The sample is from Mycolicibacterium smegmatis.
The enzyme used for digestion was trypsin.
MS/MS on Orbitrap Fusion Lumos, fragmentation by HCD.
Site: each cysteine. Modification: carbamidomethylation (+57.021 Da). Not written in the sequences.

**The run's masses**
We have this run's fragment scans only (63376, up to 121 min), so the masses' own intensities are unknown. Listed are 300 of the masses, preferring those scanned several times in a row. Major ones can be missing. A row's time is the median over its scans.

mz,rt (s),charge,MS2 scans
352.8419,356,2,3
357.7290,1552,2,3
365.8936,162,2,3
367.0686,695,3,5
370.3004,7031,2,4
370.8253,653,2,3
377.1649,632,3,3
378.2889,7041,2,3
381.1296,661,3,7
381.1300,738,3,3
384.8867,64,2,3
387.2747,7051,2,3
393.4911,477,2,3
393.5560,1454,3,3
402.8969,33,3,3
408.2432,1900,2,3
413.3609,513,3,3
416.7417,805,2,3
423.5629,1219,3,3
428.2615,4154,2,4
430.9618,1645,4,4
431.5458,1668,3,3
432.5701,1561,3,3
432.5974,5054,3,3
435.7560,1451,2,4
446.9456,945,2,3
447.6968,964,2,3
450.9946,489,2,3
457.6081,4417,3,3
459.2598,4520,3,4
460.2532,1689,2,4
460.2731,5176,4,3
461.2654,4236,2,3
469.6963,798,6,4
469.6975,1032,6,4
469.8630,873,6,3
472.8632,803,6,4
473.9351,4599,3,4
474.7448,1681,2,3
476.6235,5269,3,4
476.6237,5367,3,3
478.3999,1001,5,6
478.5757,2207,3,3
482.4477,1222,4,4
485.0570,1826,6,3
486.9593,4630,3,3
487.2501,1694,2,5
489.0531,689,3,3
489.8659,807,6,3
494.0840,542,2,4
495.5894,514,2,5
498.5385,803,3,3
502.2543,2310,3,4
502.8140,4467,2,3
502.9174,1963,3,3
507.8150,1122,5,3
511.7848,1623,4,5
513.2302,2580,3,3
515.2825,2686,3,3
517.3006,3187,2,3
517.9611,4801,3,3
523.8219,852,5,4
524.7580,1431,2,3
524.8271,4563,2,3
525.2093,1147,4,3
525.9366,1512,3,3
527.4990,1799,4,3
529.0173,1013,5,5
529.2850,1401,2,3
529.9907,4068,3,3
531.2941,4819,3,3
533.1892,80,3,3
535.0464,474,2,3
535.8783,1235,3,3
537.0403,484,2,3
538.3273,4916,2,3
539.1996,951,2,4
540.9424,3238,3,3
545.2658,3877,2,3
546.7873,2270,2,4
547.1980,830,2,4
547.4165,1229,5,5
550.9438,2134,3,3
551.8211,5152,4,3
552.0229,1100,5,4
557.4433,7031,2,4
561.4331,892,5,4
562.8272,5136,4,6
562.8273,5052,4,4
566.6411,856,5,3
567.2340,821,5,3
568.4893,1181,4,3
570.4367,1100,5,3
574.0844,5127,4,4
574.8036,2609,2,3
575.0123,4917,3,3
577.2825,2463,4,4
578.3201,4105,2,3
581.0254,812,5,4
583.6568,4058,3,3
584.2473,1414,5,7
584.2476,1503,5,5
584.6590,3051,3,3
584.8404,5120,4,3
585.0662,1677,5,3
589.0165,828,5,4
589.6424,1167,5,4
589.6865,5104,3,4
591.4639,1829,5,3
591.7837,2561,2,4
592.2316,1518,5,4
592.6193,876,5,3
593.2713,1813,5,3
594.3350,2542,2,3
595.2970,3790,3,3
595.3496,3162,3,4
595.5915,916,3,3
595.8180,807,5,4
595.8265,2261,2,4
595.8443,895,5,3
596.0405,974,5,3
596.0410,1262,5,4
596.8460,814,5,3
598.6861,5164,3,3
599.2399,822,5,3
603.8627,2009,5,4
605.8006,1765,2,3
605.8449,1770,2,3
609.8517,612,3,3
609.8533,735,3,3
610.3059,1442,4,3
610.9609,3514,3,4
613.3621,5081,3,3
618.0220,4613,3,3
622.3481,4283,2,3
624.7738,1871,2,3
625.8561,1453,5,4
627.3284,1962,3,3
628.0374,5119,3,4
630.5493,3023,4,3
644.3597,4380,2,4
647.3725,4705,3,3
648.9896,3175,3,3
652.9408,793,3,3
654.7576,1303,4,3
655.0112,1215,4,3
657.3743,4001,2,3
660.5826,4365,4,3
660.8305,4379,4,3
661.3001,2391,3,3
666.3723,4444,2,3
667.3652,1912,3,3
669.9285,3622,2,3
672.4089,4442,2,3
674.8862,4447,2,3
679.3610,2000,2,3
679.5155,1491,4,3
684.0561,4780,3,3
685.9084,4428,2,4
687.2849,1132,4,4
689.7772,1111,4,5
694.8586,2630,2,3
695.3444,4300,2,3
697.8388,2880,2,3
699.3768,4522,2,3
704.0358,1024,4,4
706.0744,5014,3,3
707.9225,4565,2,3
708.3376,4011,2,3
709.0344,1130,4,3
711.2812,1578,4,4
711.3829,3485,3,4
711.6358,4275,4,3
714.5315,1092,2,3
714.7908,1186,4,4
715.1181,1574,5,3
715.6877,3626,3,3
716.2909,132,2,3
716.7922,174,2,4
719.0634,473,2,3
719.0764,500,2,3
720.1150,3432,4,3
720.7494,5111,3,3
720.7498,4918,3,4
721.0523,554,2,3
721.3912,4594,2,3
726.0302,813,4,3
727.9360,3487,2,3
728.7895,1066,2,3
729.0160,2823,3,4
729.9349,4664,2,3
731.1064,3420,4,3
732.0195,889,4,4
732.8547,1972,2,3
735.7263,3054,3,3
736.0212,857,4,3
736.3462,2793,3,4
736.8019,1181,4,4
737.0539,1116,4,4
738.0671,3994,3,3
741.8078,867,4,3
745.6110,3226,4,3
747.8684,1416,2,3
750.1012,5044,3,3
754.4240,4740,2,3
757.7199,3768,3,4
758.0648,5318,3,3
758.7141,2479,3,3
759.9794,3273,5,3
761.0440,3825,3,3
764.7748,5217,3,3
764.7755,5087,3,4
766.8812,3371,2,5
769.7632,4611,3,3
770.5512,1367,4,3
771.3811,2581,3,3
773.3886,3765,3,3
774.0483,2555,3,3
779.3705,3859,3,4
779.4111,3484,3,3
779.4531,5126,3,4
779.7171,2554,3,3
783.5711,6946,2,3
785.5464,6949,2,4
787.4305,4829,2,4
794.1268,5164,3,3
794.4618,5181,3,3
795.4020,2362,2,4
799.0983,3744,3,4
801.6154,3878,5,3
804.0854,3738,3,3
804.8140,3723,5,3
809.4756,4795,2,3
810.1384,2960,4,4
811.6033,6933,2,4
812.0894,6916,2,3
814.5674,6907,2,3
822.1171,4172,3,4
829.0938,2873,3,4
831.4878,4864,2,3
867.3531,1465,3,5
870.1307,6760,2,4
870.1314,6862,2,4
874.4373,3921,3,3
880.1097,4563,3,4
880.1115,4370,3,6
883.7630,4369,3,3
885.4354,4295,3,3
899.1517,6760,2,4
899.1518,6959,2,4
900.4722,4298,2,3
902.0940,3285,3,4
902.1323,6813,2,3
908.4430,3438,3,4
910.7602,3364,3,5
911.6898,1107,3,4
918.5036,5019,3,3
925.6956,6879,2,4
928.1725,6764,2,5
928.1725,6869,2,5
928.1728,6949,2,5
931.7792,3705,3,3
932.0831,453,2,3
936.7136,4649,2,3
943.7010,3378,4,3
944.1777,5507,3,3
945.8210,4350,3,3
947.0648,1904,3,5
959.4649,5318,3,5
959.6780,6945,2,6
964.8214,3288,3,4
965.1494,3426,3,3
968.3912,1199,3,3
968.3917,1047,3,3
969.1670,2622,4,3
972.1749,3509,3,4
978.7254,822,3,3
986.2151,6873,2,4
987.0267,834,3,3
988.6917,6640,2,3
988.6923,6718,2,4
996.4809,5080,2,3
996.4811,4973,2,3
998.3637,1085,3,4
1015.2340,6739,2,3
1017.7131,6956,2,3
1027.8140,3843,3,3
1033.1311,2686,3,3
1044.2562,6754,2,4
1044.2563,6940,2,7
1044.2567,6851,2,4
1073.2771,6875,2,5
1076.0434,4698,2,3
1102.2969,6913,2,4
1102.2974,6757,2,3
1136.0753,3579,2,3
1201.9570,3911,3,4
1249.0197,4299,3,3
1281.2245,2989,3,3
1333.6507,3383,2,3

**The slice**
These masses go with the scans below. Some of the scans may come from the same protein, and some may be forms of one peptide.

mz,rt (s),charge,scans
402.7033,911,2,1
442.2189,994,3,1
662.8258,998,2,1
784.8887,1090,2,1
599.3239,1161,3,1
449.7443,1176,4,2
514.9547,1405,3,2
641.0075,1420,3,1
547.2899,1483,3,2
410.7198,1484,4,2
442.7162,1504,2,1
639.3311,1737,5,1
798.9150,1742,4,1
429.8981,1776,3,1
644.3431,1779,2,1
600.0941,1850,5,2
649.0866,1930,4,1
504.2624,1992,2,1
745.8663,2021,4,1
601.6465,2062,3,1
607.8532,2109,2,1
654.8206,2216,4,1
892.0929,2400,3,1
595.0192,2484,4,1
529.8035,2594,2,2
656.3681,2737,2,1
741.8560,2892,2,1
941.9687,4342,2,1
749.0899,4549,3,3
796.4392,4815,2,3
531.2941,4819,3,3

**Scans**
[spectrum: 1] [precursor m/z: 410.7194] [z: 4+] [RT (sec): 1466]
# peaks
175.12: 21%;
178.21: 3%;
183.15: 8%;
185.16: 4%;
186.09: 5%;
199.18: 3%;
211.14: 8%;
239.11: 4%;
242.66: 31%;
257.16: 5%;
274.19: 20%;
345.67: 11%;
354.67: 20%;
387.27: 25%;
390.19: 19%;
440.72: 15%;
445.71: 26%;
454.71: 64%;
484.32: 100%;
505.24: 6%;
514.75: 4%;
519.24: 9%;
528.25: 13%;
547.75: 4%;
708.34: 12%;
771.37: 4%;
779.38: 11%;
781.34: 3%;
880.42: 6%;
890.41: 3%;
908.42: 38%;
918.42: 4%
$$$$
Candidates, best first:
1. HTRPTDAEFTPLVR 99%
Protein: tRNA pseudouridine synthase A (truA, I7FGI9)
Labelled peaks: y4 at 484.32; b8^2 at 454.71; b8 at 908.42; y4^2 at 242.66; b8-H2O^2 at 445.71; y3 at 387.27; y1 at 175.12; y2 at 274.19; b6^2 at 354.67; b7^2 at 390.19; b9^2 at 528.25; b6 at 708.34; b6-H2O^2 at 345.67; b7 at 779.38; b9-H2O^2 at 519.24; PL-CO internal at 183.15; PL internal at 211.14; a8 at 880.42; y2-NH3 at 257.16; b2 at 239.11; b8-H2O at 890.41

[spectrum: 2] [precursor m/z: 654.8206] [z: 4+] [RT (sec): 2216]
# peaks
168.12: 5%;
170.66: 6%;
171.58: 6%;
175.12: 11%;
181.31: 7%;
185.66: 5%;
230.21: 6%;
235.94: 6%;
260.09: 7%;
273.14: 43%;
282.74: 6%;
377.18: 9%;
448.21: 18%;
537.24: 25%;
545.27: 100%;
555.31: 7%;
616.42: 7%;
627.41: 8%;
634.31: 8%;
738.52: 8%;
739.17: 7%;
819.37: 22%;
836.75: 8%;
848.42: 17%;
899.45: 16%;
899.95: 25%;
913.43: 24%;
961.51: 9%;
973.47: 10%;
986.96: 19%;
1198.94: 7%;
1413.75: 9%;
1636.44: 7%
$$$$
Candidates, best first:
1. ADVHNPNAPMLEQHTIGFVPASDR 90%
Protein: Cytosine/purine/uracil/thiamine/allantoin permease family protein (MSMEG_1683, A0QT21)
Labelled peaks: y5 at 545.27; y5^2 at 273.14; b5 at 537.24; y16^2 iso1 at 899.95; b17^2 at 913.43; b8 at 819.37; b18^2 at 986.96; y4 at 448.21; y8 at 848.42; y16^2 at 899.45; y1 at 175.12; y3 at 377.18; y9 at 961.51

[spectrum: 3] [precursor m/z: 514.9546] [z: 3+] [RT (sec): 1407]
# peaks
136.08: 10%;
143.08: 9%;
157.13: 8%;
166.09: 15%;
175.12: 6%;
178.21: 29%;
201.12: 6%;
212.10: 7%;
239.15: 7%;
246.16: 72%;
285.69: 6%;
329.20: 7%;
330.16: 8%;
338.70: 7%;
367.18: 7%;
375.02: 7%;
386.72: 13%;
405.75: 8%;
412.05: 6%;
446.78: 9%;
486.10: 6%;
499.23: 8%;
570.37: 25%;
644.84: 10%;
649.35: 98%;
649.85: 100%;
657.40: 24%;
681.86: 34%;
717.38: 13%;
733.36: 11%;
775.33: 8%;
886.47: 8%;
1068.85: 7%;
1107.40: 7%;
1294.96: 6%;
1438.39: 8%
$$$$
Candidates, best first:
1. VRDIVRAPAGFDAR 60%
Protein: tRNA pseudouridine synthase A (truA, I7FGI9), if the peptide is right
Labelled peaks: b12^2 iso1 at 649.85; b12^2 at 649.35; y2 at 246.16; y7 at 733.36; b7^2 at 405.75; b2-NH3 at 239.15; y7^2 at 367.18; y1 at 175.12

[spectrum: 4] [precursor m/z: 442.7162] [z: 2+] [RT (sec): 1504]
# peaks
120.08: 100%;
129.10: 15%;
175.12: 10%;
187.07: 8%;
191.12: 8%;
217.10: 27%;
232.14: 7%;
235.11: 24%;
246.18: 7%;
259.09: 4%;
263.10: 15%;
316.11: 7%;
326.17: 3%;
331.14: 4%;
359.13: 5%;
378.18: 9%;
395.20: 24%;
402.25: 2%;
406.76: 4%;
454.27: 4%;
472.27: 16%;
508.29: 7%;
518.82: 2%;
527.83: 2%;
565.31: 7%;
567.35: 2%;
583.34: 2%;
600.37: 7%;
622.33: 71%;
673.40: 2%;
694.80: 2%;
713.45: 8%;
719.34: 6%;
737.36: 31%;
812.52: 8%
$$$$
Candidates, best first:
1. FDGGIYGR 99%
Protein: Cytosine/purine/uracil/thiamine/allantoin permease family protein (MSMEG_1683, A0QT21)
Labelled peaks: immonium F at 120.08; y6 at 622.33; y7 at 737.36; a2 at 235.11; y3 at 395.20; b2 at 263.10; y1 at 175.12; y3-NH3 at 378.18; y5 at 565.31; y4 at 508.29; y2 at 232.14; y7-H2O at 719.34; b4-H2O at 359.13
Looks chimeric with: SGEEIVLKPEVK, charge 3, m/z 443.25; its peaks: y2 at 246.18; y4 at 472.27; y5 at 600.37; y6 at 713.45; y7 at 812.52

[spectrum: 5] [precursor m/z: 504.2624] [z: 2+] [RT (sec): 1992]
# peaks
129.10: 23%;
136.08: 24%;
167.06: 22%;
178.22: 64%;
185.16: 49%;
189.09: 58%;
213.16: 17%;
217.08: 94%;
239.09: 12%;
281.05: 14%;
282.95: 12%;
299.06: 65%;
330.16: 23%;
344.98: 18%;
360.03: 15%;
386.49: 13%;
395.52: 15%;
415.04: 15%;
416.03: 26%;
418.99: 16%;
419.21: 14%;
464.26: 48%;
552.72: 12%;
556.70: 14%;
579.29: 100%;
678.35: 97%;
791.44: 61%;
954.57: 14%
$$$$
Candidates, best first:
1. SEIVDAAFR 99%
Protein: Transcriptional regulator, TetR family (MSMEI_0999, I7FAZ6)
Labelled peaks: y5 at 579.29; y6 at 678.35; b2 at 217.08; y7 at 791.44; a2 at 189.09; IV-CO internal at 185.16; y4 at 464.26; b3 at 330.16; IV internal at 213.16

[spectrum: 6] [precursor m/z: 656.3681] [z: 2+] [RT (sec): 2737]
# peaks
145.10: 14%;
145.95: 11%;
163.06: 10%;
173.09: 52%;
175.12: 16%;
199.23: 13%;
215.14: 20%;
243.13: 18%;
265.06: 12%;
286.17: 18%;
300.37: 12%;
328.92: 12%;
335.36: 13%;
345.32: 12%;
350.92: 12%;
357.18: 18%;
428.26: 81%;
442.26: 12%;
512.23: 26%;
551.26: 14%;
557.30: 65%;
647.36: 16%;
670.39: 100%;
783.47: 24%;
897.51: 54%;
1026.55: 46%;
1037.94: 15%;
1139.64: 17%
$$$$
Candidates, best first:
1. TALENIIEGPVR 99%
Protein: ABC-type polar-amino-acid transporter (MSMEI_6415, I7GFY4)
Labelled peaks: y6 at 670.39; y4 at 428.26; y5 at 557.30; y8 at 897.51; b2 at 173.09; y9 at 1026.55; b5-NH3 at 512.23; y7 at 783.47; LE-CO internal at 215.14; b3 at 286.17; LE internal at 243.13; LEN internal at 357.18; y10 at 1139.64; y1 at 175.12; prec-H2O^2 at 647.36; a2 at 145.10

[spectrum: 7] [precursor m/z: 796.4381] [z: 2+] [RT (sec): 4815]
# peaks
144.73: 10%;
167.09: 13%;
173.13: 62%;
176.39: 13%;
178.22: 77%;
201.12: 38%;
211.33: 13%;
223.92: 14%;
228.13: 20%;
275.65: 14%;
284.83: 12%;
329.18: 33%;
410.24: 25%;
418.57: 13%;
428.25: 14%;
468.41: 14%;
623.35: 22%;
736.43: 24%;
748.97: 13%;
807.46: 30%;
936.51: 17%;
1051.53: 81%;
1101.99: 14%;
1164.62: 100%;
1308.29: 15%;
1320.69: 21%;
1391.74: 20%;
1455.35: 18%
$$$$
Candidates, best first:
1. TVAGVIDEALTTVFR 99%
Protein: tRNA pseudouridine synthase A (truA, I7FGI9)
Labelled peaks: y10 at 1164.62; y9 at 1051.53; a2 at 173.13; b2 at 201.12; b4 at 329.18; y7 at 807.46; b5-H2O at 410.24; y6 at 736.43; y5 at 623.35; y13 at 1391.74; VAG internal at 228.13; y8 at 936.51; b5 at 428.25

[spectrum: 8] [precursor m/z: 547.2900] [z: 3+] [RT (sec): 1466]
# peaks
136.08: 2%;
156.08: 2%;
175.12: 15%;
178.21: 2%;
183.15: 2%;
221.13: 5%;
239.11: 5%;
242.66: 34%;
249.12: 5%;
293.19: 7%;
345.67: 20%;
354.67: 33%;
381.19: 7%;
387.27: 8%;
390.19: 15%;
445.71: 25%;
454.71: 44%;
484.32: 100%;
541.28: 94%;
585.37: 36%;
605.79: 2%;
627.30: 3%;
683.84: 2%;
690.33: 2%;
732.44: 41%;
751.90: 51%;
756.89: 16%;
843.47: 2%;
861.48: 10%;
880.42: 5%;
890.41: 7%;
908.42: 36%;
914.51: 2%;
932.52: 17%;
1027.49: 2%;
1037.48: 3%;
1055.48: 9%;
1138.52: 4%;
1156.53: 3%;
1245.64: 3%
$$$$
Same neutral mass as scan 1, in a different charge state and at about the same time. The peaks in common include that scan's b6^2, b7^2, b8, b8^2, y1, y3, y4 and y4^2.
Candidates, best first:
1. HTRPTDAEFTPLVR 99%
Protein: tRNA pseudouridine synthase A (truA, I7FGI9)
Labelled peaks: y4 at 484.32; prec-H2O^3 at 541.28; y13^2 at 751.90; b8^2 at 454.71; y6 at 732.44; y5 at 585.37; b8 at 908.42; y4^2 at 242.66; b6^2 at 354.67; b8-H2O^2 at 445.71; b6-H2O^2 at 345.67; y8 at 932.52; b7^2 at 390.19; y1 at 175.12; y7 at 861.48; b9 at 1055.48; y3 at 387.27; b8-H2O at 890.41; y5^2 at 293.19; b7-H2O^2 at 381.19; b2 at 239.11; FT internal at 249.12; FT-CO internal at 221.13; a8 at 880.42; b10-H2O at 1138.52; b11^2 at 627.30; b10 at 1156.53; b9-H2O at 1037.48; y11 at 1245.64; y7-H2O at 843.47; a9 at 1027.49; y8-H2O at 914.51; b12^2 at 683.84; b6-H2O at 690.33

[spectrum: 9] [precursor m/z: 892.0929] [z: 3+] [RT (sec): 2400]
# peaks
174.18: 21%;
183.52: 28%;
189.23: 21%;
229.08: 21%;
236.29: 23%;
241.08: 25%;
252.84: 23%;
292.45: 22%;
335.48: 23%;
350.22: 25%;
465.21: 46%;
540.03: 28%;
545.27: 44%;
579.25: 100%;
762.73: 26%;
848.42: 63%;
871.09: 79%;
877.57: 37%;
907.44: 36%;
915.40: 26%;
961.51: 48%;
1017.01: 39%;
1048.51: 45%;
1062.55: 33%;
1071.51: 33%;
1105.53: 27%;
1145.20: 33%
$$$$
Compared with scan 2, the neutral mass is about 58.00 Da heavier. Shared peaks include scan 2's y5, y8 and y9.
Candidates, best first:
1. [+42.0106]-ADVHNPNAPM[+15.9949]LEQHTIGFVPASDR 90%
Protein: Cytosine/purine/uracil/thiamine/allantoin permease family protein (MSMEG_1683, A0QT21)
Labelled peaks: b5 at 579.25; y8 at 848.42; y9 at 961.51; b4 at 465.21; y19^2 at 1048.51; y5 at 545.27; y16^2 at 907.44; y10 at 1062.55; y20^2 at 1105.53; b2 at 229.08

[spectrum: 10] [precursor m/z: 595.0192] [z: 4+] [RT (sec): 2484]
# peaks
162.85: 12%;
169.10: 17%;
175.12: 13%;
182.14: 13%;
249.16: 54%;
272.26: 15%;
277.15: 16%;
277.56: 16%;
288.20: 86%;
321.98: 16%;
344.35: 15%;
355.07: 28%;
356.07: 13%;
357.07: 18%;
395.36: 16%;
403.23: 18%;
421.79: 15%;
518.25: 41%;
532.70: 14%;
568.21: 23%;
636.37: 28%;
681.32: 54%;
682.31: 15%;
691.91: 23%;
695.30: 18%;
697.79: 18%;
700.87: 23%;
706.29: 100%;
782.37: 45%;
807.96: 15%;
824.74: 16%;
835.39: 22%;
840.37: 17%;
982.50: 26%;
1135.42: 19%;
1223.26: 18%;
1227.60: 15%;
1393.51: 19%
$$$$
Candidates, best first:
1. YLADEHDHDLSDLATYDDIR 90%
Protein: Primosomal protein (MSMEI_1644, I7G4K7)
Labelled peaks: b12^2 at 706.29; y2 at 288.20; y5 at 681.32; a2 at 249.16; y6 at 782.37; y4 at 518.25; y7-H2O at 835.39; y3 at 403.23; b2 at 277.15; y1 at 175.12

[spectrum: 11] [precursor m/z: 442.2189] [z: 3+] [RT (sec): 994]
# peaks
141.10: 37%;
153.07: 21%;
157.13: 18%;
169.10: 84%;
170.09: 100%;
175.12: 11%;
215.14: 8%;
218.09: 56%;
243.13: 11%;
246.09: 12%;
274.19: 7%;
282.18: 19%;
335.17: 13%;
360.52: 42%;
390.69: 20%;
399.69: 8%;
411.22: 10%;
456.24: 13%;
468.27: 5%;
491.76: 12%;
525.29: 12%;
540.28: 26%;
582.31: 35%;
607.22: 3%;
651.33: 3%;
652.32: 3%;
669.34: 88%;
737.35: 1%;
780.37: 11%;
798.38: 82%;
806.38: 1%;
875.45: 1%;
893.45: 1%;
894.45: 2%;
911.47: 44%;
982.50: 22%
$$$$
Candidates, best first:
1. NMPAIESGGGHVR 99%
Protein: tRNA pseudouridine synthase A (truA, I7FGI9)
Labelled peaks: y7 at 669.34; PA internal at 169.10; y8 at 798.38; a2 at 218.09; y9 at 911.47; y11^3 at 360.52; PA-CO internal at 141.10; y6 at 582.31; y11^2 at 540.28; y10 at 982.50; y8-H2O^2 at 390.69; PAI internal at 282.18; y9^2 at 456.24; y7^2 at 335.17; b2 at 246.09; y10^2 at 491.76; y5 at 525.29; y8-H2O at 780.37; y1 at 175.12; IE internal at 243.13; PAIE internal at 411.22; y8^2 at 399.69; IE-CO internal at 215.14; y2 at 274.19; y4 at 468.27; y7-H2O at 651.33; y7-NH3 at 652.32; y9-NH3 at 894.45; y9-H2O at 893.45

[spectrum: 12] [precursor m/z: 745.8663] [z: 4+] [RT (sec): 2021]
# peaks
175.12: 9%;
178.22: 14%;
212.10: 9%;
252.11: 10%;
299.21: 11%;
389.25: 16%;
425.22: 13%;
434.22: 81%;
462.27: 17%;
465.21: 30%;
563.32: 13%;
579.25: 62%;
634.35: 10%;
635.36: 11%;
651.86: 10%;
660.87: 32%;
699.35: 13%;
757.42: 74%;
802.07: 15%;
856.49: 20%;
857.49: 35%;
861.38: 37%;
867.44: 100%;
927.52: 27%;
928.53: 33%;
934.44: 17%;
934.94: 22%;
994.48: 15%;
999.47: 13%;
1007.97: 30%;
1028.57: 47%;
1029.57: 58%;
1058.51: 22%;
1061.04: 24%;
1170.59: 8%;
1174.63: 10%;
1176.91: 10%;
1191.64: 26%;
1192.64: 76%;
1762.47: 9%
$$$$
Candidates, best first:
1. [+42.0106]-ADVHNPNAPMLEQHTIGFVPASDRHGK 90%
Protein: Cytosine/purine/uracil/thiamine/allantoin permease family protein (MSMEG_1683, A0QT21)
Labelled peaks: y8 at 867.44; y8^2 at 434.22; b5 at 579.25; b8 at 861.38; b4 at 465.21; b18^2 at 1007.97; b17^2 iso1 at 934.94; b17^2 at 934.44; y6 at 699.35; y8-H2O^2 at 425.22; b18-NH3^2 at 999.47; y11 at 1170.59
Looks chimeric with: GLKYTAVGPVDITR, charge 2, m/z 745.42; its peaks: y1 at 175.12; b3 at 299.21; y3 at 389.25; b4 at 462.27; b5 at 563.32; b6 at 634.35; y7 at 757.42; y8 at 856.49; y9 at 927.52; y10 at 1028.57

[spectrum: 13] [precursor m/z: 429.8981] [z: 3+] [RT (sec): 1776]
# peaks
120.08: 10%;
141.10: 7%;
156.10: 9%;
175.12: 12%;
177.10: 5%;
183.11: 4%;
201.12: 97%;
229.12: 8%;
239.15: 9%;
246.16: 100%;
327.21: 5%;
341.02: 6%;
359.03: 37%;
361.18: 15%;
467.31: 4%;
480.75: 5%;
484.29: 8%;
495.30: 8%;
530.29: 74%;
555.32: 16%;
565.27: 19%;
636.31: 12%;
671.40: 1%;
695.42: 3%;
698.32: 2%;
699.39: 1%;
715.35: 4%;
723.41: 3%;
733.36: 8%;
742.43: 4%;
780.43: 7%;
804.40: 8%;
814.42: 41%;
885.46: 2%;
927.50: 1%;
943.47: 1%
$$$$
Candidates, best first:
1. DIVRAPAGFDAR 99%
Protein: tRNA pseudouridine synthase A (truA, I7FGI9)
Labelled peaks: y2 at 246.16; a2 at 201.12; y10^2 at 530.29; y5 at 565.27; b5 at 555.32; y3 at 361.18; y1 at 175.12; y6 at 636.31; immonium F at 120.08; b4 at 484.29; y7 at 733.36; b2 at 229.12; y8 at 804.40; b8 at 780.43; y9^2 at 480.75; VRA internal at 327.21; y7-H2O at 715.35; b7 at 723.41; a7 at 695.42; y9-NH3 at 943.47; b9 at 927.50

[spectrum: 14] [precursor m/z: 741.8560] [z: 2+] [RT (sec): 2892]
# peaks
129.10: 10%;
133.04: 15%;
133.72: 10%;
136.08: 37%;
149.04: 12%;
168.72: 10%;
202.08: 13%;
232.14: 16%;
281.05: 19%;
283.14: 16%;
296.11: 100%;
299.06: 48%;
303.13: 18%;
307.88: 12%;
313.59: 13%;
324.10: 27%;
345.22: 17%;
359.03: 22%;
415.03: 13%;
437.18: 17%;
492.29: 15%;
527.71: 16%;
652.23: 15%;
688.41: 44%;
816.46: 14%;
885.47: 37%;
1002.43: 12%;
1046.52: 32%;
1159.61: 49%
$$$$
Candidates, best first:
1. CYLDDQPVFLGR 99%
Protein: Primosomal protein (MSMEI_1644, I7G4K7)
Labelled peaks: a2 at 296.11; y10 at 1159.61; y6 at 688.41; immonium Y at 136.08; y9 at 1046.52; b2 at 324.10; y3 at 345.22; b3 at 437.18; y2 at 232.14; y4 at 492.29; a1 at 133.04; y7 at 816.46

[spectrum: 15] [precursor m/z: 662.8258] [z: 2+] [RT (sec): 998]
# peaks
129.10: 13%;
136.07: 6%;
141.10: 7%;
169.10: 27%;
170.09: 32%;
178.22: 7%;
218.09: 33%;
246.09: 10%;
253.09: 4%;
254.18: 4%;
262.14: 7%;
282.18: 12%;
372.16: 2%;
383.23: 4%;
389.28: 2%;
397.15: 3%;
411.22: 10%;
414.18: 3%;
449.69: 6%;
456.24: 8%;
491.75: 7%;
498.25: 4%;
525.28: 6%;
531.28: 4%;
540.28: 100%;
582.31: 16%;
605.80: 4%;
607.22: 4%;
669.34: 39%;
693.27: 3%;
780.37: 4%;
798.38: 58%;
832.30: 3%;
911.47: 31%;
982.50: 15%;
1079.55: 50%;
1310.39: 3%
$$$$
Same neutral mass as scan 11, in a different charge state and at about the same time. The peaks in common include that scan's y6, y7, y8, y9, y9^2, y10, y10^2 and y11^2.
Candidates, best first:
1. NMPAIESGGGHVR 99%
Protein: tRNA pseudouridine synthase A (truA, I7FGI9)
Labelled peaks: y11^2 at 540.28; y8 at 798.38; y11 at 1079.55; y7 at 669.34; a2 at 218.09; y9 at 911.47; PA internal at 169.10; y6 at 582.31; y10 at 982.50; PAI internal at 282.18; b2 at 246.09; PAIE internal at 411.22; y9^2 at 456.24; PA-CO internal at 141.10; y10^2 at 491.75; y5 at 525.28; y11-H2O^2 at 531.28; y12^2 at 605.80; PAIES internal at 498.25; y8-H2O at 780.37; b4-NH3 at 397.15; b4 at 414.18

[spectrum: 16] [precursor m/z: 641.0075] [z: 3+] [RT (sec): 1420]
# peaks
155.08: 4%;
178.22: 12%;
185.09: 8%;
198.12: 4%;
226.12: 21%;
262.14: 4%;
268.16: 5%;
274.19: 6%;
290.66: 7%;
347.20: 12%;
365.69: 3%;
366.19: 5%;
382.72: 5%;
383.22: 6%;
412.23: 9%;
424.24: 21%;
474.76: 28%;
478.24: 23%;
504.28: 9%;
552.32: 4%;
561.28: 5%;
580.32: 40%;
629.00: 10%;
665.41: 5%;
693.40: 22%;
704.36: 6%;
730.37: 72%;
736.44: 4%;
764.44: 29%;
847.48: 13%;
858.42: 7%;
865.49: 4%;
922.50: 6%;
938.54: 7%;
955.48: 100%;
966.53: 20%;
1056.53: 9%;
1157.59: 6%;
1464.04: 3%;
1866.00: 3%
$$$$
Candidates, best first:
1. RSPAPAIATTPQPETEVR 99%
Protein: Cytosine/purine/uracil/thiamine/allantoin permease family protein (MSMEG_1683, A0QT21)
Labelled peaks: y8 at 955.48; y6 at 730.37; b6 at 580.32; b8 at 764.44; b10-H2O^2 at 474.76; y8^2 at 478.24; b7 at 693.40; b9-H2O^2 at 424.24; PQ internal at 226.12; b10 at 966.53; b9-H2O at 847.48; b7^2 at 347.20; b4 at 412.23; y4 at 504.28; y9 at 1056.53; SP internal at 185.09; a10 at 938.54; b6^2 at 290.66; y7 at 858.42; y2 at 274.19; y10 at 1157.59; a7 at 665.41; b8^2 at 382.72; a6 at 552.32; a8 at 736.44; PQ-CO internal at 198.12; b9 at 865.49; y6^2 at 365.69

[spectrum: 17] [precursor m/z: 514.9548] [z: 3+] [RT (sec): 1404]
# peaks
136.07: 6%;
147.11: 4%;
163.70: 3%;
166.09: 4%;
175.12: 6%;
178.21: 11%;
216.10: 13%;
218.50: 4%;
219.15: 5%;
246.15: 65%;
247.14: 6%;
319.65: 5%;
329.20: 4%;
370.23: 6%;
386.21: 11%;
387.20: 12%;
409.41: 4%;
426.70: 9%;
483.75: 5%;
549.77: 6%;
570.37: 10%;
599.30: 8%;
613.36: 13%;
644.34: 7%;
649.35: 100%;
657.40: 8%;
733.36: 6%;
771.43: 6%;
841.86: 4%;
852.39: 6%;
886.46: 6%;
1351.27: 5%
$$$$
Compared with scan 13, this peptide measures about 255.17 Da heavier. Recurring here: that scan's y1, y2 and y7.
Candidates, best first:
1. VRDIVRAPAGFDAR 90%
Protein: tRNA pseudouridine synthase A (truA, I7FGI9)
Labelled peaks: b12^2 at 649.35; y2 at 246.15; y12^2 at 644.34; y7 at 733.36; b6^2 at 370.23; y1 at 175.12

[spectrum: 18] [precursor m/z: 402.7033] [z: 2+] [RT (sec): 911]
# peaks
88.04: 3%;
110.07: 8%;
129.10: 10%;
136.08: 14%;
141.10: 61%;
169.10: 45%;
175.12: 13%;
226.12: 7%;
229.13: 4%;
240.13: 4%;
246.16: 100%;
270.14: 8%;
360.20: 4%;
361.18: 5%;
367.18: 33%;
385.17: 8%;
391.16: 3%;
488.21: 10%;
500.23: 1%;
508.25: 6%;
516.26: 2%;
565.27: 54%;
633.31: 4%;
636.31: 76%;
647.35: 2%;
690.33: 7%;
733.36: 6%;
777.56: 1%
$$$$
Against scan 13, the neutral mass is about 483.28 Da lighter. Recurring here: scan 13's y1, y2, y3, y5, y6 and y7. Moved by the same mass: that scan's b7 to 240.13 (b3 here).
Candidates, best first:
1. APAGFDAR 99%
Protein: tRNA pseudouridine synthase A (truA, I7FGI9)
Labelled peaks: y2 at 246.16; y6 at 636.31; a2 at 141.10; y5 at 565.27; b2 at 169.10; y7^2 at 367.18; y1 at 175.12; PAGFD internal at 488.21; PAG internal at 226.12; y4 at 508.25; y7 at 733.36; y3 at 361.18; b3 at 240.13; y2-NH3 at 229.13; immonium D at 88.04; AGFD internal at 391.16

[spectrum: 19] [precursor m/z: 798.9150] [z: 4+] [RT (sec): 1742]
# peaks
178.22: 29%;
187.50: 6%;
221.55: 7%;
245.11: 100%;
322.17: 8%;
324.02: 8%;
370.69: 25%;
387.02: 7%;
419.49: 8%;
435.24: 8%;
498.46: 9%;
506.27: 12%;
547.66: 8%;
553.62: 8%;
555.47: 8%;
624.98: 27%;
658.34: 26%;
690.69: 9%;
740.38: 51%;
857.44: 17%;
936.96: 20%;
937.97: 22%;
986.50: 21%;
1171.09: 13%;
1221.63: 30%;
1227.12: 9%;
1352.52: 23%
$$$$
Candidates, best first:
1. VAGRTDTGVHATGQVAHVDVPAEALPHAYPR 90%
Protein: tRNA pseudouridine synthase A (truA, I7FGI9)
Labelled peaks: y6 at 740.38; y11 at 1221.63; b19^3 at 624.98; y6^2 at 370.69; b20^2 at 986.50; b19^2 at 936.96; b9 at 857.44; y4 at 506.27; b25^2 at 1227.12; y3 at 435.24; y5^2 at 322.17; b17^3 at 553.62

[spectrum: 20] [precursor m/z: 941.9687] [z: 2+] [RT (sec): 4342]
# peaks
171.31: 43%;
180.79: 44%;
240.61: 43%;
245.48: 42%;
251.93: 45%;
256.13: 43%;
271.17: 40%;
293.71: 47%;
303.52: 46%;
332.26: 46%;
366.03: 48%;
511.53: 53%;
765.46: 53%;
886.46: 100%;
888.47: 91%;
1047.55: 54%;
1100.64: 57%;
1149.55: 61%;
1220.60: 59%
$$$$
Candidates, best first: no reliable match

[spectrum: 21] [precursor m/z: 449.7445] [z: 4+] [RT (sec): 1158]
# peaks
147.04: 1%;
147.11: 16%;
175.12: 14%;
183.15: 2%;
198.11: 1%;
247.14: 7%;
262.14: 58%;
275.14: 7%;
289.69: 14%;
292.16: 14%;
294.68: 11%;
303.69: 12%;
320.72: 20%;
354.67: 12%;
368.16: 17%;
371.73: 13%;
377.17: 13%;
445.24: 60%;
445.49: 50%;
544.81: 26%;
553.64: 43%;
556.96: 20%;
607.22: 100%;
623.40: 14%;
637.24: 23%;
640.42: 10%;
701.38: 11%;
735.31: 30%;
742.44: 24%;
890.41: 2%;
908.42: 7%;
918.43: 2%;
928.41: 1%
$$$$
Relative to scan 1, the neutral mass is about 156.10 Da heavier. Shared peaks include that scan's b6^2, b8 and y1. Moved by the same mass, divided by the ion's charge: that scan's y4 to 640.42 (y5 here), y4^2 to 320.72 (y5^2 here).
Candidates, best first:
1. HTRPTDAEFTPLVRR 90%
Protein: tRNA pseudouridine synthase A (truA, I7FGI9)
Labelled peaks: prec-H2O^4 at 445.24; prec-NH3^4 at 445.49; y14^3 at 553.64; y9^2 at 544.81; y5^2 at 320.72; y5-NH3 at 623.40; y1 at 175.12; b6^2 at 354.67; y12^2 at 701.38; y5 at 640.42; b8 at 908.42; b8-H2O at 890.41; b3^2 at 198.11

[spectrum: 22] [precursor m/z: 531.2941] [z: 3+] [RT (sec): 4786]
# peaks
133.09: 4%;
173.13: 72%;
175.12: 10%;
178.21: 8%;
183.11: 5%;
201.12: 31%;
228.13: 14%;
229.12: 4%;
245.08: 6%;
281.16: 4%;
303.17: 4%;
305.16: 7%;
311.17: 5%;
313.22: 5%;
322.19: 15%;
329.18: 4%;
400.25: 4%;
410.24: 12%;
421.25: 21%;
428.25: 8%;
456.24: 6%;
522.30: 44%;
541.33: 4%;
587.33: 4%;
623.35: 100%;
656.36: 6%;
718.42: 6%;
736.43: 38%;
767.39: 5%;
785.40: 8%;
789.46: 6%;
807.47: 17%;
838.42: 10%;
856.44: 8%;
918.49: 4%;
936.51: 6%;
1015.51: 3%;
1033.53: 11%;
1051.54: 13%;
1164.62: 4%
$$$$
Same neutral mass as scan 7, in a different charge state and at about the same time. Recurring here: scan 7's b4, b5, y5, y6, y7, y8, y9 and y10.
Candidates, best first:
1. TVAGVIDEALTTVFR 99%
Protein: tRNA pseudouridine synthase A (truA, I7FGI9)
Labelled peaks: y5 at 623.35; a2 at 173.13; y4 at 522.30; y6 at 736.43; b2 at 201.12; y3 at 421.25; y7 at 807.47; y2 at 322.19; VAG internal at 228.13; y9 at 1051.54; b5-H2O at 410.24; y9-H2O at 1033.53; y1 at 175.12; b9-H2O at 838.42; b9 at 856.44; b8 at 785.40; b5 at 428.25; y2-NH3 at 305.16; b7 at 656.36; y6-H2O at 718.42; y8 at 936.51; y7-H2O at 789.46; DE internal at 245.08; b2-H2O at 183.11; b8-H2O at 767.39; b4-H2O at 311.17; b4 at 329.18; y8-H2O at 918.49; a5 at 400.25; y10 at 1164.62; b6 at 541.33; y5-H2O^2 at 303.17; ID internal at 229.12

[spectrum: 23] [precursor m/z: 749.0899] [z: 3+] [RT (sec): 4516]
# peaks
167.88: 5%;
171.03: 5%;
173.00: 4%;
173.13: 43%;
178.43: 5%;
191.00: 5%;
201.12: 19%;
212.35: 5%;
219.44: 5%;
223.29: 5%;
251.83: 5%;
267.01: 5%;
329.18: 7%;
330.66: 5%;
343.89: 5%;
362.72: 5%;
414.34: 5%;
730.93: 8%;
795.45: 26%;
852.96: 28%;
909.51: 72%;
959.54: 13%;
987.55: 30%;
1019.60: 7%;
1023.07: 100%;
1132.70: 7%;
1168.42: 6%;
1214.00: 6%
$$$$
Candidates, best first:
1. TVAGVIDEALTTVFRTPVVTR 90%
Protein: tRNA pseudouridine synthase A (truA, I7FGI9)
Labelled peaks: y19^2 at 1023.07; y16^2 at 909.51; a2 at 173.13; y18^2 at 987.55; y15^2 at 852.96; y14^2 at 795.45; b2 at 201.12; y13^2 at 730.93; b4 at 329.18

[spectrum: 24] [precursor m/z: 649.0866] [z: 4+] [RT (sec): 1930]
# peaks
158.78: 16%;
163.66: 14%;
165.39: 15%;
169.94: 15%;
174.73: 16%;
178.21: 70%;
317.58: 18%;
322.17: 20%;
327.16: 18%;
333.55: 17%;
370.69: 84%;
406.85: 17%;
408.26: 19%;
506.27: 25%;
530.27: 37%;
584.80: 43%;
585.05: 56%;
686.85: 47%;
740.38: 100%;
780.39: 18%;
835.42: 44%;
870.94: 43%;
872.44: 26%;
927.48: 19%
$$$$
Relative to scan 19, the neutral mass is about 599.31 Da lighter. Recurring here: scan 19's y4, y5^2, y6 and y6^2. Shifted by that mass, divided by the ion's charge: that scan's b20^2 to 686.85 (b14^2 here), b25^2 to 927.48 (b19^2 here).
Candidates, best first:
1. TGVHATGQVAHVDVPAEALPHAYPR 90%
Protein: tRNA pseudouridine synthase A (truA, I7FGI9)
Labelled peaks: y6 at 740.38; y6^2 at 370.69; y22^4 iso1 at 585.05; b14^2 at 686.85; b17^2 at 835.42; b18^2 at 870.94; y22^4 at 584.80; b11^2 at 530.27; y4 at 506.27; y5^2 at 322.17; b19^2 at 927.48

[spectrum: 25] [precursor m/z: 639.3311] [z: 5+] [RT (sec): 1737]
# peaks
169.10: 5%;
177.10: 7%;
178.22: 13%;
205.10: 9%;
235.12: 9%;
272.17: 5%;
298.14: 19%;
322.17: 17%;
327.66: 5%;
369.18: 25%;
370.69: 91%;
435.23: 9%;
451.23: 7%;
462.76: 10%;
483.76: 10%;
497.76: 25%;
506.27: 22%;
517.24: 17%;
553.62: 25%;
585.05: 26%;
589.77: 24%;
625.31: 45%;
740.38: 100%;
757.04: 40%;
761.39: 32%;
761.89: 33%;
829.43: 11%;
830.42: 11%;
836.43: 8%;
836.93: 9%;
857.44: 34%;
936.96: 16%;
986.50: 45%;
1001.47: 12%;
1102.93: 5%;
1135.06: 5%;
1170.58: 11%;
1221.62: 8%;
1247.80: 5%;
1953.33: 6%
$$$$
The same neutral mass as scan 19, at another charge and at about the same time. The peaks in common include scan 19's b19^2, b20^2, y3, y4, y5^2, y6, y6^2 and y11.
Candidates, best first:
1. VAGRTDTGVHATGQVAHVDVPAEALPHAYPR 90%
Protein: tRNA pseudouridine synthase A (truA, I7FGI9)
Labelled peaks: y6 at 740.38; y6^2 at 370.69; b20^2 at 986.50; b23^3 at 757.04; b9 at 857.44; b16^2 iso1 at 761.89; b16^2 at 761.39; b10^2 at 497.76; PAEA internal at 369.18; b17^3 at 553.62; y4 at 506.27; PAE internal at 298.14; y5^2 at 322.17; b19^2 at 936.96; b24^2 at 1170.58; y8^2 at 462.76; PH internal at 235.12; y3 at 435.23; y15^2 iso1 at 836.93; y11 at 1221.62; y15^2 at 836.43; b14^3 at 451.23; PA internal at 169.10; y2 at 272.17; b23^2 at 1135.06

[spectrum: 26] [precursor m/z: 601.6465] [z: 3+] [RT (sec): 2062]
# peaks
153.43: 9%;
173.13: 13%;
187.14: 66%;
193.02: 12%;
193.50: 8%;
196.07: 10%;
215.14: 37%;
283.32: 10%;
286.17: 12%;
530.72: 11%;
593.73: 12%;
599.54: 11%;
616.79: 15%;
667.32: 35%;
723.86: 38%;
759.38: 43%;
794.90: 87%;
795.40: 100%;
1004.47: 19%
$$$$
Candidates, best first:
1. TLAAITESAAVDEAERR 90%
Protein: Regulatory protein, LuxR (MSMEI_2963, I7G163)
Labelled peaks: y15^2 iso1 at 795.40; y15^2 at 794.90; a2 at 187.14; y14^2 at 759.38; y13^2 at 723.86; b2 at 215.14; y12^2 at 667.32; y11^2 at 616.79; b3 at 286.17

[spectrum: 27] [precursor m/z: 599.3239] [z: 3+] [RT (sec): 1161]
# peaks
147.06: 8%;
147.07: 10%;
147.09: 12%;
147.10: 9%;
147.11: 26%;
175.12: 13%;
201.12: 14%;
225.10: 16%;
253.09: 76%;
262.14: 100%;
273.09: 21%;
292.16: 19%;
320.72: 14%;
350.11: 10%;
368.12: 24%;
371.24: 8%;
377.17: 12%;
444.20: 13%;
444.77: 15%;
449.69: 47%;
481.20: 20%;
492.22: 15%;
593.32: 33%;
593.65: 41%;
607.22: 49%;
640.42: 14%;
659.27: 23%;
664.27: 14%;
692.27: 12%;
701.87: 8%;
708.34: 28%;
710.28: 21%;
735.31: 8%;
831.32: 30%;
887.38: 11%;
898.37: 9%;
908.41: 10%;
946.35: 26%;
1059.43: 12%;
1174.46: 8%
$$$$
The same neutral mass as scan 21, in a different charge state and at about the same time. The peaks in common include scan 21's b8, y1, y5 and y5^2.
Candidates, best first:
1. HTRPTDAEFTPLVRR 90%
Protein: tRNA pseudouridine synthase A (truA, I7FGI9)
Labelled peaks: prec-NH3^3 at 593.65; b5 at 593.32; b6 at 708.34; y7^2 at 444.77; y5 at 640.42; y5^2 at 320.72; y1 at 175.12; b8 at 908.41; y6^2 at 371.24

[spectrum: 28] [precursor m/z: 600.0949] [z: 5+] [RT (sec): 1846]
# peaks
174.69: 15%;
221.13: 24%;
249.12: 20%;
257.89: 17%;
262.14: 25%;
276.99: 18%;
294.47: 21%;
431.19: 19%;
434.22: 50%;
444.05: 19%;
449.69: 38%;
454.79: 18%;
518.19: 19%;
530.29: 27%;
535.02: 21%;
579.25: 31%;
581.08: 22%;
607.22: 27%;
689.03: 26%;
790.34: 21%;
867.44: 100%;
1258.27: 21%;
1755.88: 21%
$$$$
Relative to scan 12, the neutral mass is about 16.00 Da heavier. Shared peaks include that scan's b5, y8 and y8^2.
Candidates, best first:
1. [+42.0106]-ADVHNPNAPM[+15.9949]LEQHTIGFVPASDRHGK 60%
Protein: Cytosine/purine/uracil/thiamine/allantoin permease family protein (MSMEG_1683, A0QT21), if the peptide is right
Labelled peaks: y8 at 867.44; y8^2 at 434.22; b5 at 579.25; b7 at 790.34; b8^2 at 431.19

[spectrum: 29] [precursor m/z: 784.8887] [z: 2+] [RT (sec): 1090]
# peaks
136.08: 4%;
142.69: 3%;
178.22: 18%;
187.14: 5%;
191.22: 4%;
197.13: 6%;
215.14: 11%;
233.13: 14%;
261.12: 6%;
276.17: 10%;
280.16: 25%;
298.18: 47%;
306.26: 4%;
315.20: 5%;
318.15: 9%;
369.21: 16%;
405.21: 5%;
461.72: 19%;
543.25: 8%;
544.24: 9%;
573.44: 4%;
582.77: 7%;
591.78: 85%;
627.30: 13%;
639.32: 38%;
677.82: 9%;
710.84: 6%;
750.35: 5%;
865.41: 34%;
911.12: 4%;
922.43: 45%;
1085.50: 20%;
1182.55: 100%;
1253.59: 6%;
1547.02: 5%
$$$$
Candidates, best first:
1. LTTAPYGPEPHETR 99%
Protein: tRNA pseudouridine synthase A (truA, I7FGI9)
Labelled peaks: y10 at 1182.55; y10^2 at 591.78; b3-H2O at 298.18; y8 at 922.43; y5 at 639.32; y7 at 865.41; y9 at 1085.50; y8^2 at 461.72; b4-H2O at 369.21; PY-CO internal at 233.13; y11^2 at 627.30; b2 at 215.14; y2 at 276.17; PYG internal at 318.15; y12^2 at 677.82; PYGPE internal at 544.24; y9^2 at 543.25; y10-H2O^2 at 582.77; y11 at 1253.59; PY internal at 261.12; b2-H2O at 197.13; a2 at 187.14; y6-H2O at 750.35; y3 at 405.21; immonium Y at 136.08

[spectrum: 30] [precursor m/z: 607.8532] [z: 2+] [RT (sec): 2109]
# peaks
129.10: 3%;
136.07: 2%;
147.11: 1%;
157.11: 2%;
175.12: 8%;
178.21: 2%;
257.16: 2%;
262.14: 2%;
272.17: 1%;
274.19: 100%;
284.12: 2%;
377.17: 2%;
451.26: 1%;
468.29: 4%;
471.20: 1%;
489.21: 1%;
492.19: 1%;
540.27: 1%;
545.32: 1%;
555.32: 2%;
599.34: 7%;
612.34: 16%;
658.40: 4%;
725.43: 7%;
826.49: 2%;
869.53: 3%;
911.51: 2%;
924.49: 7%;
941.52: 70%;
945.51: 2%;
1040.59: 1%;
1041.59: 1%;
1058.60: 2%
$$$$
Candidates, best first:
1. RLAGFLPADVR 99%
Protein: tRNA pseudouridine synthase A (truA, I7FGI9)
Labelled peaks: y2 at 274.19; b9 at 941.52; y1 at 175.12; prec-NH3^2 at 599.34; b9-NH3 at 924.49; b6 at 658.40; y10 at 1058.60; y1-H2O at 157.11; y2-NH3 at 257.16; PAD internal at 284.12; y9 at 945.51; b8 at 826.49; b10 iso1 at 1041.59; b10 at 1040.59; y5-NH3 at 540.27; b5 at 545.32
Looks chimeric with: AGSSWLGSPPVR, charge 2, m/z 607.32; its peaks: y4 at 468.29; b5 at 489.21; y5 at 555.32; y6 at 612.34; y7 at 725.43; y8 at 911.51

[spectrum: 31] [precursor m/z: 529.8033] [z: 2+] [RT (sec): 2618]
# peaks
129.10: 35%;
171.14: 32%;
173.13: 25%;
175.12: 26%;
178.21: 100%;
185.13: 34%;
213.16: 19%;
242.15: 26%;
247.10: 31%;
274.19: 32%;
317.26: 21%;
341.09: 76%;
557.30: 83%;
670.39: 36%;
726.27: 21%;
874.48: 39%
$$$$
Relative to scan 30, this peptide measures about 156.10 Da lighter. Recurring here: that scan's y1 and y2. Moved by the same mass: that scan's b8 to 670.39 (b7 here).
Candidates, best first:
1. LAGFLPADVR 99%
Protein: tRNA pseudouridine synthase A (truA, I7FGI9)
Labelled peaks: y5 at 557.30; y8 at 874.48; b7 at 670.39; b2 at 185.13; y2 at 274.19; y1 at 175.12; b3 at 242.15

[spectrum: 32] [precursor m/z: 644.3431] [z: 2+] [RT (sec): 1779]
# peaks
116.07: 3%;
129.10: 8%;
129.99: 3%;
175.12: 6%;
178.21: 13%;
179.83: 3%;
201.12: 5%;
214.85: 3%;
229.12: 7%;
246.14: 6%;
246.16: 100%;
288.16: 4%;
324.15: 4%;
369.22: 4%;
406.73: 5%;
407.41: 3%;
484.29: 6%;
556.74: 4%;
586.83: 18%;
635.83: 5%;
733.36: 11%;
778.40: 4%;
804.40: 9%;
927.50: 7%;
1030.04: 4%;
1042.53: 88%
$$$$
The same neutral mass as scan 13, at another charge and at about the same time. Recurring here: that scan's b2, b4, b9, y1, y2, y7 and y8.
Candidates, best first:
1. DIVRAPAGFDAR 99%
Protein: tRNA pseudouridine synthase A (truA, I7FGI9)
Labelled peaks: y2 at 246.16; b10 at 1042.53; y11^2 at 586.83; y7 at 733.36; y8 at 804.40; b9 at 927.50; b2 at 229.12; y1 at 175.12; b4 at 484.29; prec-NH3^2 at 635.83; a2 at 201.12

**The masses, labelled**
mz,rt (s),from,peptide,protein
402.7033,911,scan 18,APAGFDAR,truA
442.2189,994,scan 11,NMPAIESGGGHVR,truA
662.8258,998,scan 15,NMPAIESGGGHVR,truA
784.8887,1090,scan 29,LTTAPYGPEPHETR,truA
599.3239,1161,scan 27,HTRPTDAEFTPLVRR,truA
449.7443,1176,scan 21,HTRPTDAEFTPLVRR,truA
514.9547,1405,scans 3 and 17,VRDIVRAPAGFDAR,truA
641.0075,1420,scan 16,RSPAPAIATTPQPETEVR,Cytosine/purine/uracil/thiamine/allantoin permease family protein (A0QT21)
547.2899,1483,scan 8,HTRPTDAEFTPLVR,truA
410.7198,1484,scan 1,HTRPTDAEFTPLVR,truA
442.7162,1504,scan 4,FDGGIYGR,Cytosine/purine/uracil/thiamine/allantoin permease family protein (A0QT21)
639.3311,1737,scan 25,VAGRTDTGVHATGQVAHVDVPAEALPHAYPR,truA
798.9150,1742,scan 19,VAGRTDTGVHATGQVAHVDVPAEALPHAYPR,truA
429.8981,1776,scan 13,DIVRAPAGFDAR,truA
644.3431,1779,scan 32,DIVRAPAGFDAR,truA
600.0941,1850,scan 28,[+42.0106]-ADVHNPNAPM[+15.9949]LEQHTIGFVPASDRHGK (uncertain),"Cytosine/purine/uracil/thiamine/allantoin permease family protein (A0QT21), if the peptide is right"
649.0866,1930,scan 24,TGVHATGQVAHVDVPAEALPHAYPR,truA
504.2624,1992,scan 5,SEIVDAAFR,"Transcriptional regulator, TetR family (I7FAZ6)"
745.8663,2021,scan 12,[+42.0106]-ADVHNPNAPMLEQHTIGFVPASDRHGK,Cytosine/purine/uracil/thiamine/allantoin permease family protein (A0QT21)
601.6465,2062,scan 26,TLAAITESAAVDEAERR,"Regulatory protein, LuxR (I7G163)"
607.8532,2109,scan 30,RLAGFLPADVR,truA
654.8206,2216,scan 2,ADVHNPNAPMLEQHTIGFVPASDR,Cytosine/purine/uracil/thiamine/allantoin permease family protein (A0QT21)
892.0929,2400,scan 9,[+42.0106]-ADVHNPNAPM[+15.9949]LEQHTIGFVPASDR,Cytosine/purine/uracil/thiamine/allantoin permease family protein (A0QT21)
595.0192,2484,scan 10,YLADEHDHDLSDLATYDDIR,Primosomal protein (I7G4K7)
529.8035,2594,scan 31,LAGFLPADVR,truA
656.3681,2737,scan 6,TALENIIEGPVR,ABC-type polar-amino-acid transporter (I7GFY4)
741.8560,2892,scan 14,CYLDDQPVFLGR,Primosomal protein (I7G4K7)
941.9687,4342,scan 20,unassigned,-
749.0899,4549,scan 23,TVAGVIDEALTTVFRTPVVTR,truA
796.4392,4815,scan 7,TVAGVIDEALTTVFR,truA
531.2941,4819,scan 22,TVAGVIDEALTTVFR,truA

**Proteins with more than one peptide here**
- Scans 1, 7, 8, 11, 13, 15, 17, 18, 19, 21, 22, 23, 24, 25, 27, 29, 30, 31 and 32: 13 peptides of tRNA pseudouridine synthase A (truA, I7FGI9). These scans cover residues 11-23, 46-136 and 148-161 of its 302 residues. Scan 3 may belong here too.
- Scans 2, 4, 9, 12 and 16: 4 peptides of Cytosine/purine/uracil/thiamine/allantoin permease family protein (MSMEG_1683, A0QT21). These scans cover residues 2-28, 390-397 and 454-471 of its 483 residues. Scan 28 may belong here too.
- Scans 10 and 14: 2 peptides of Primosomal protein (MSMEI_1644, I7G4K7). These scans cover residues 276-287 and 303-322 of its 431 residues.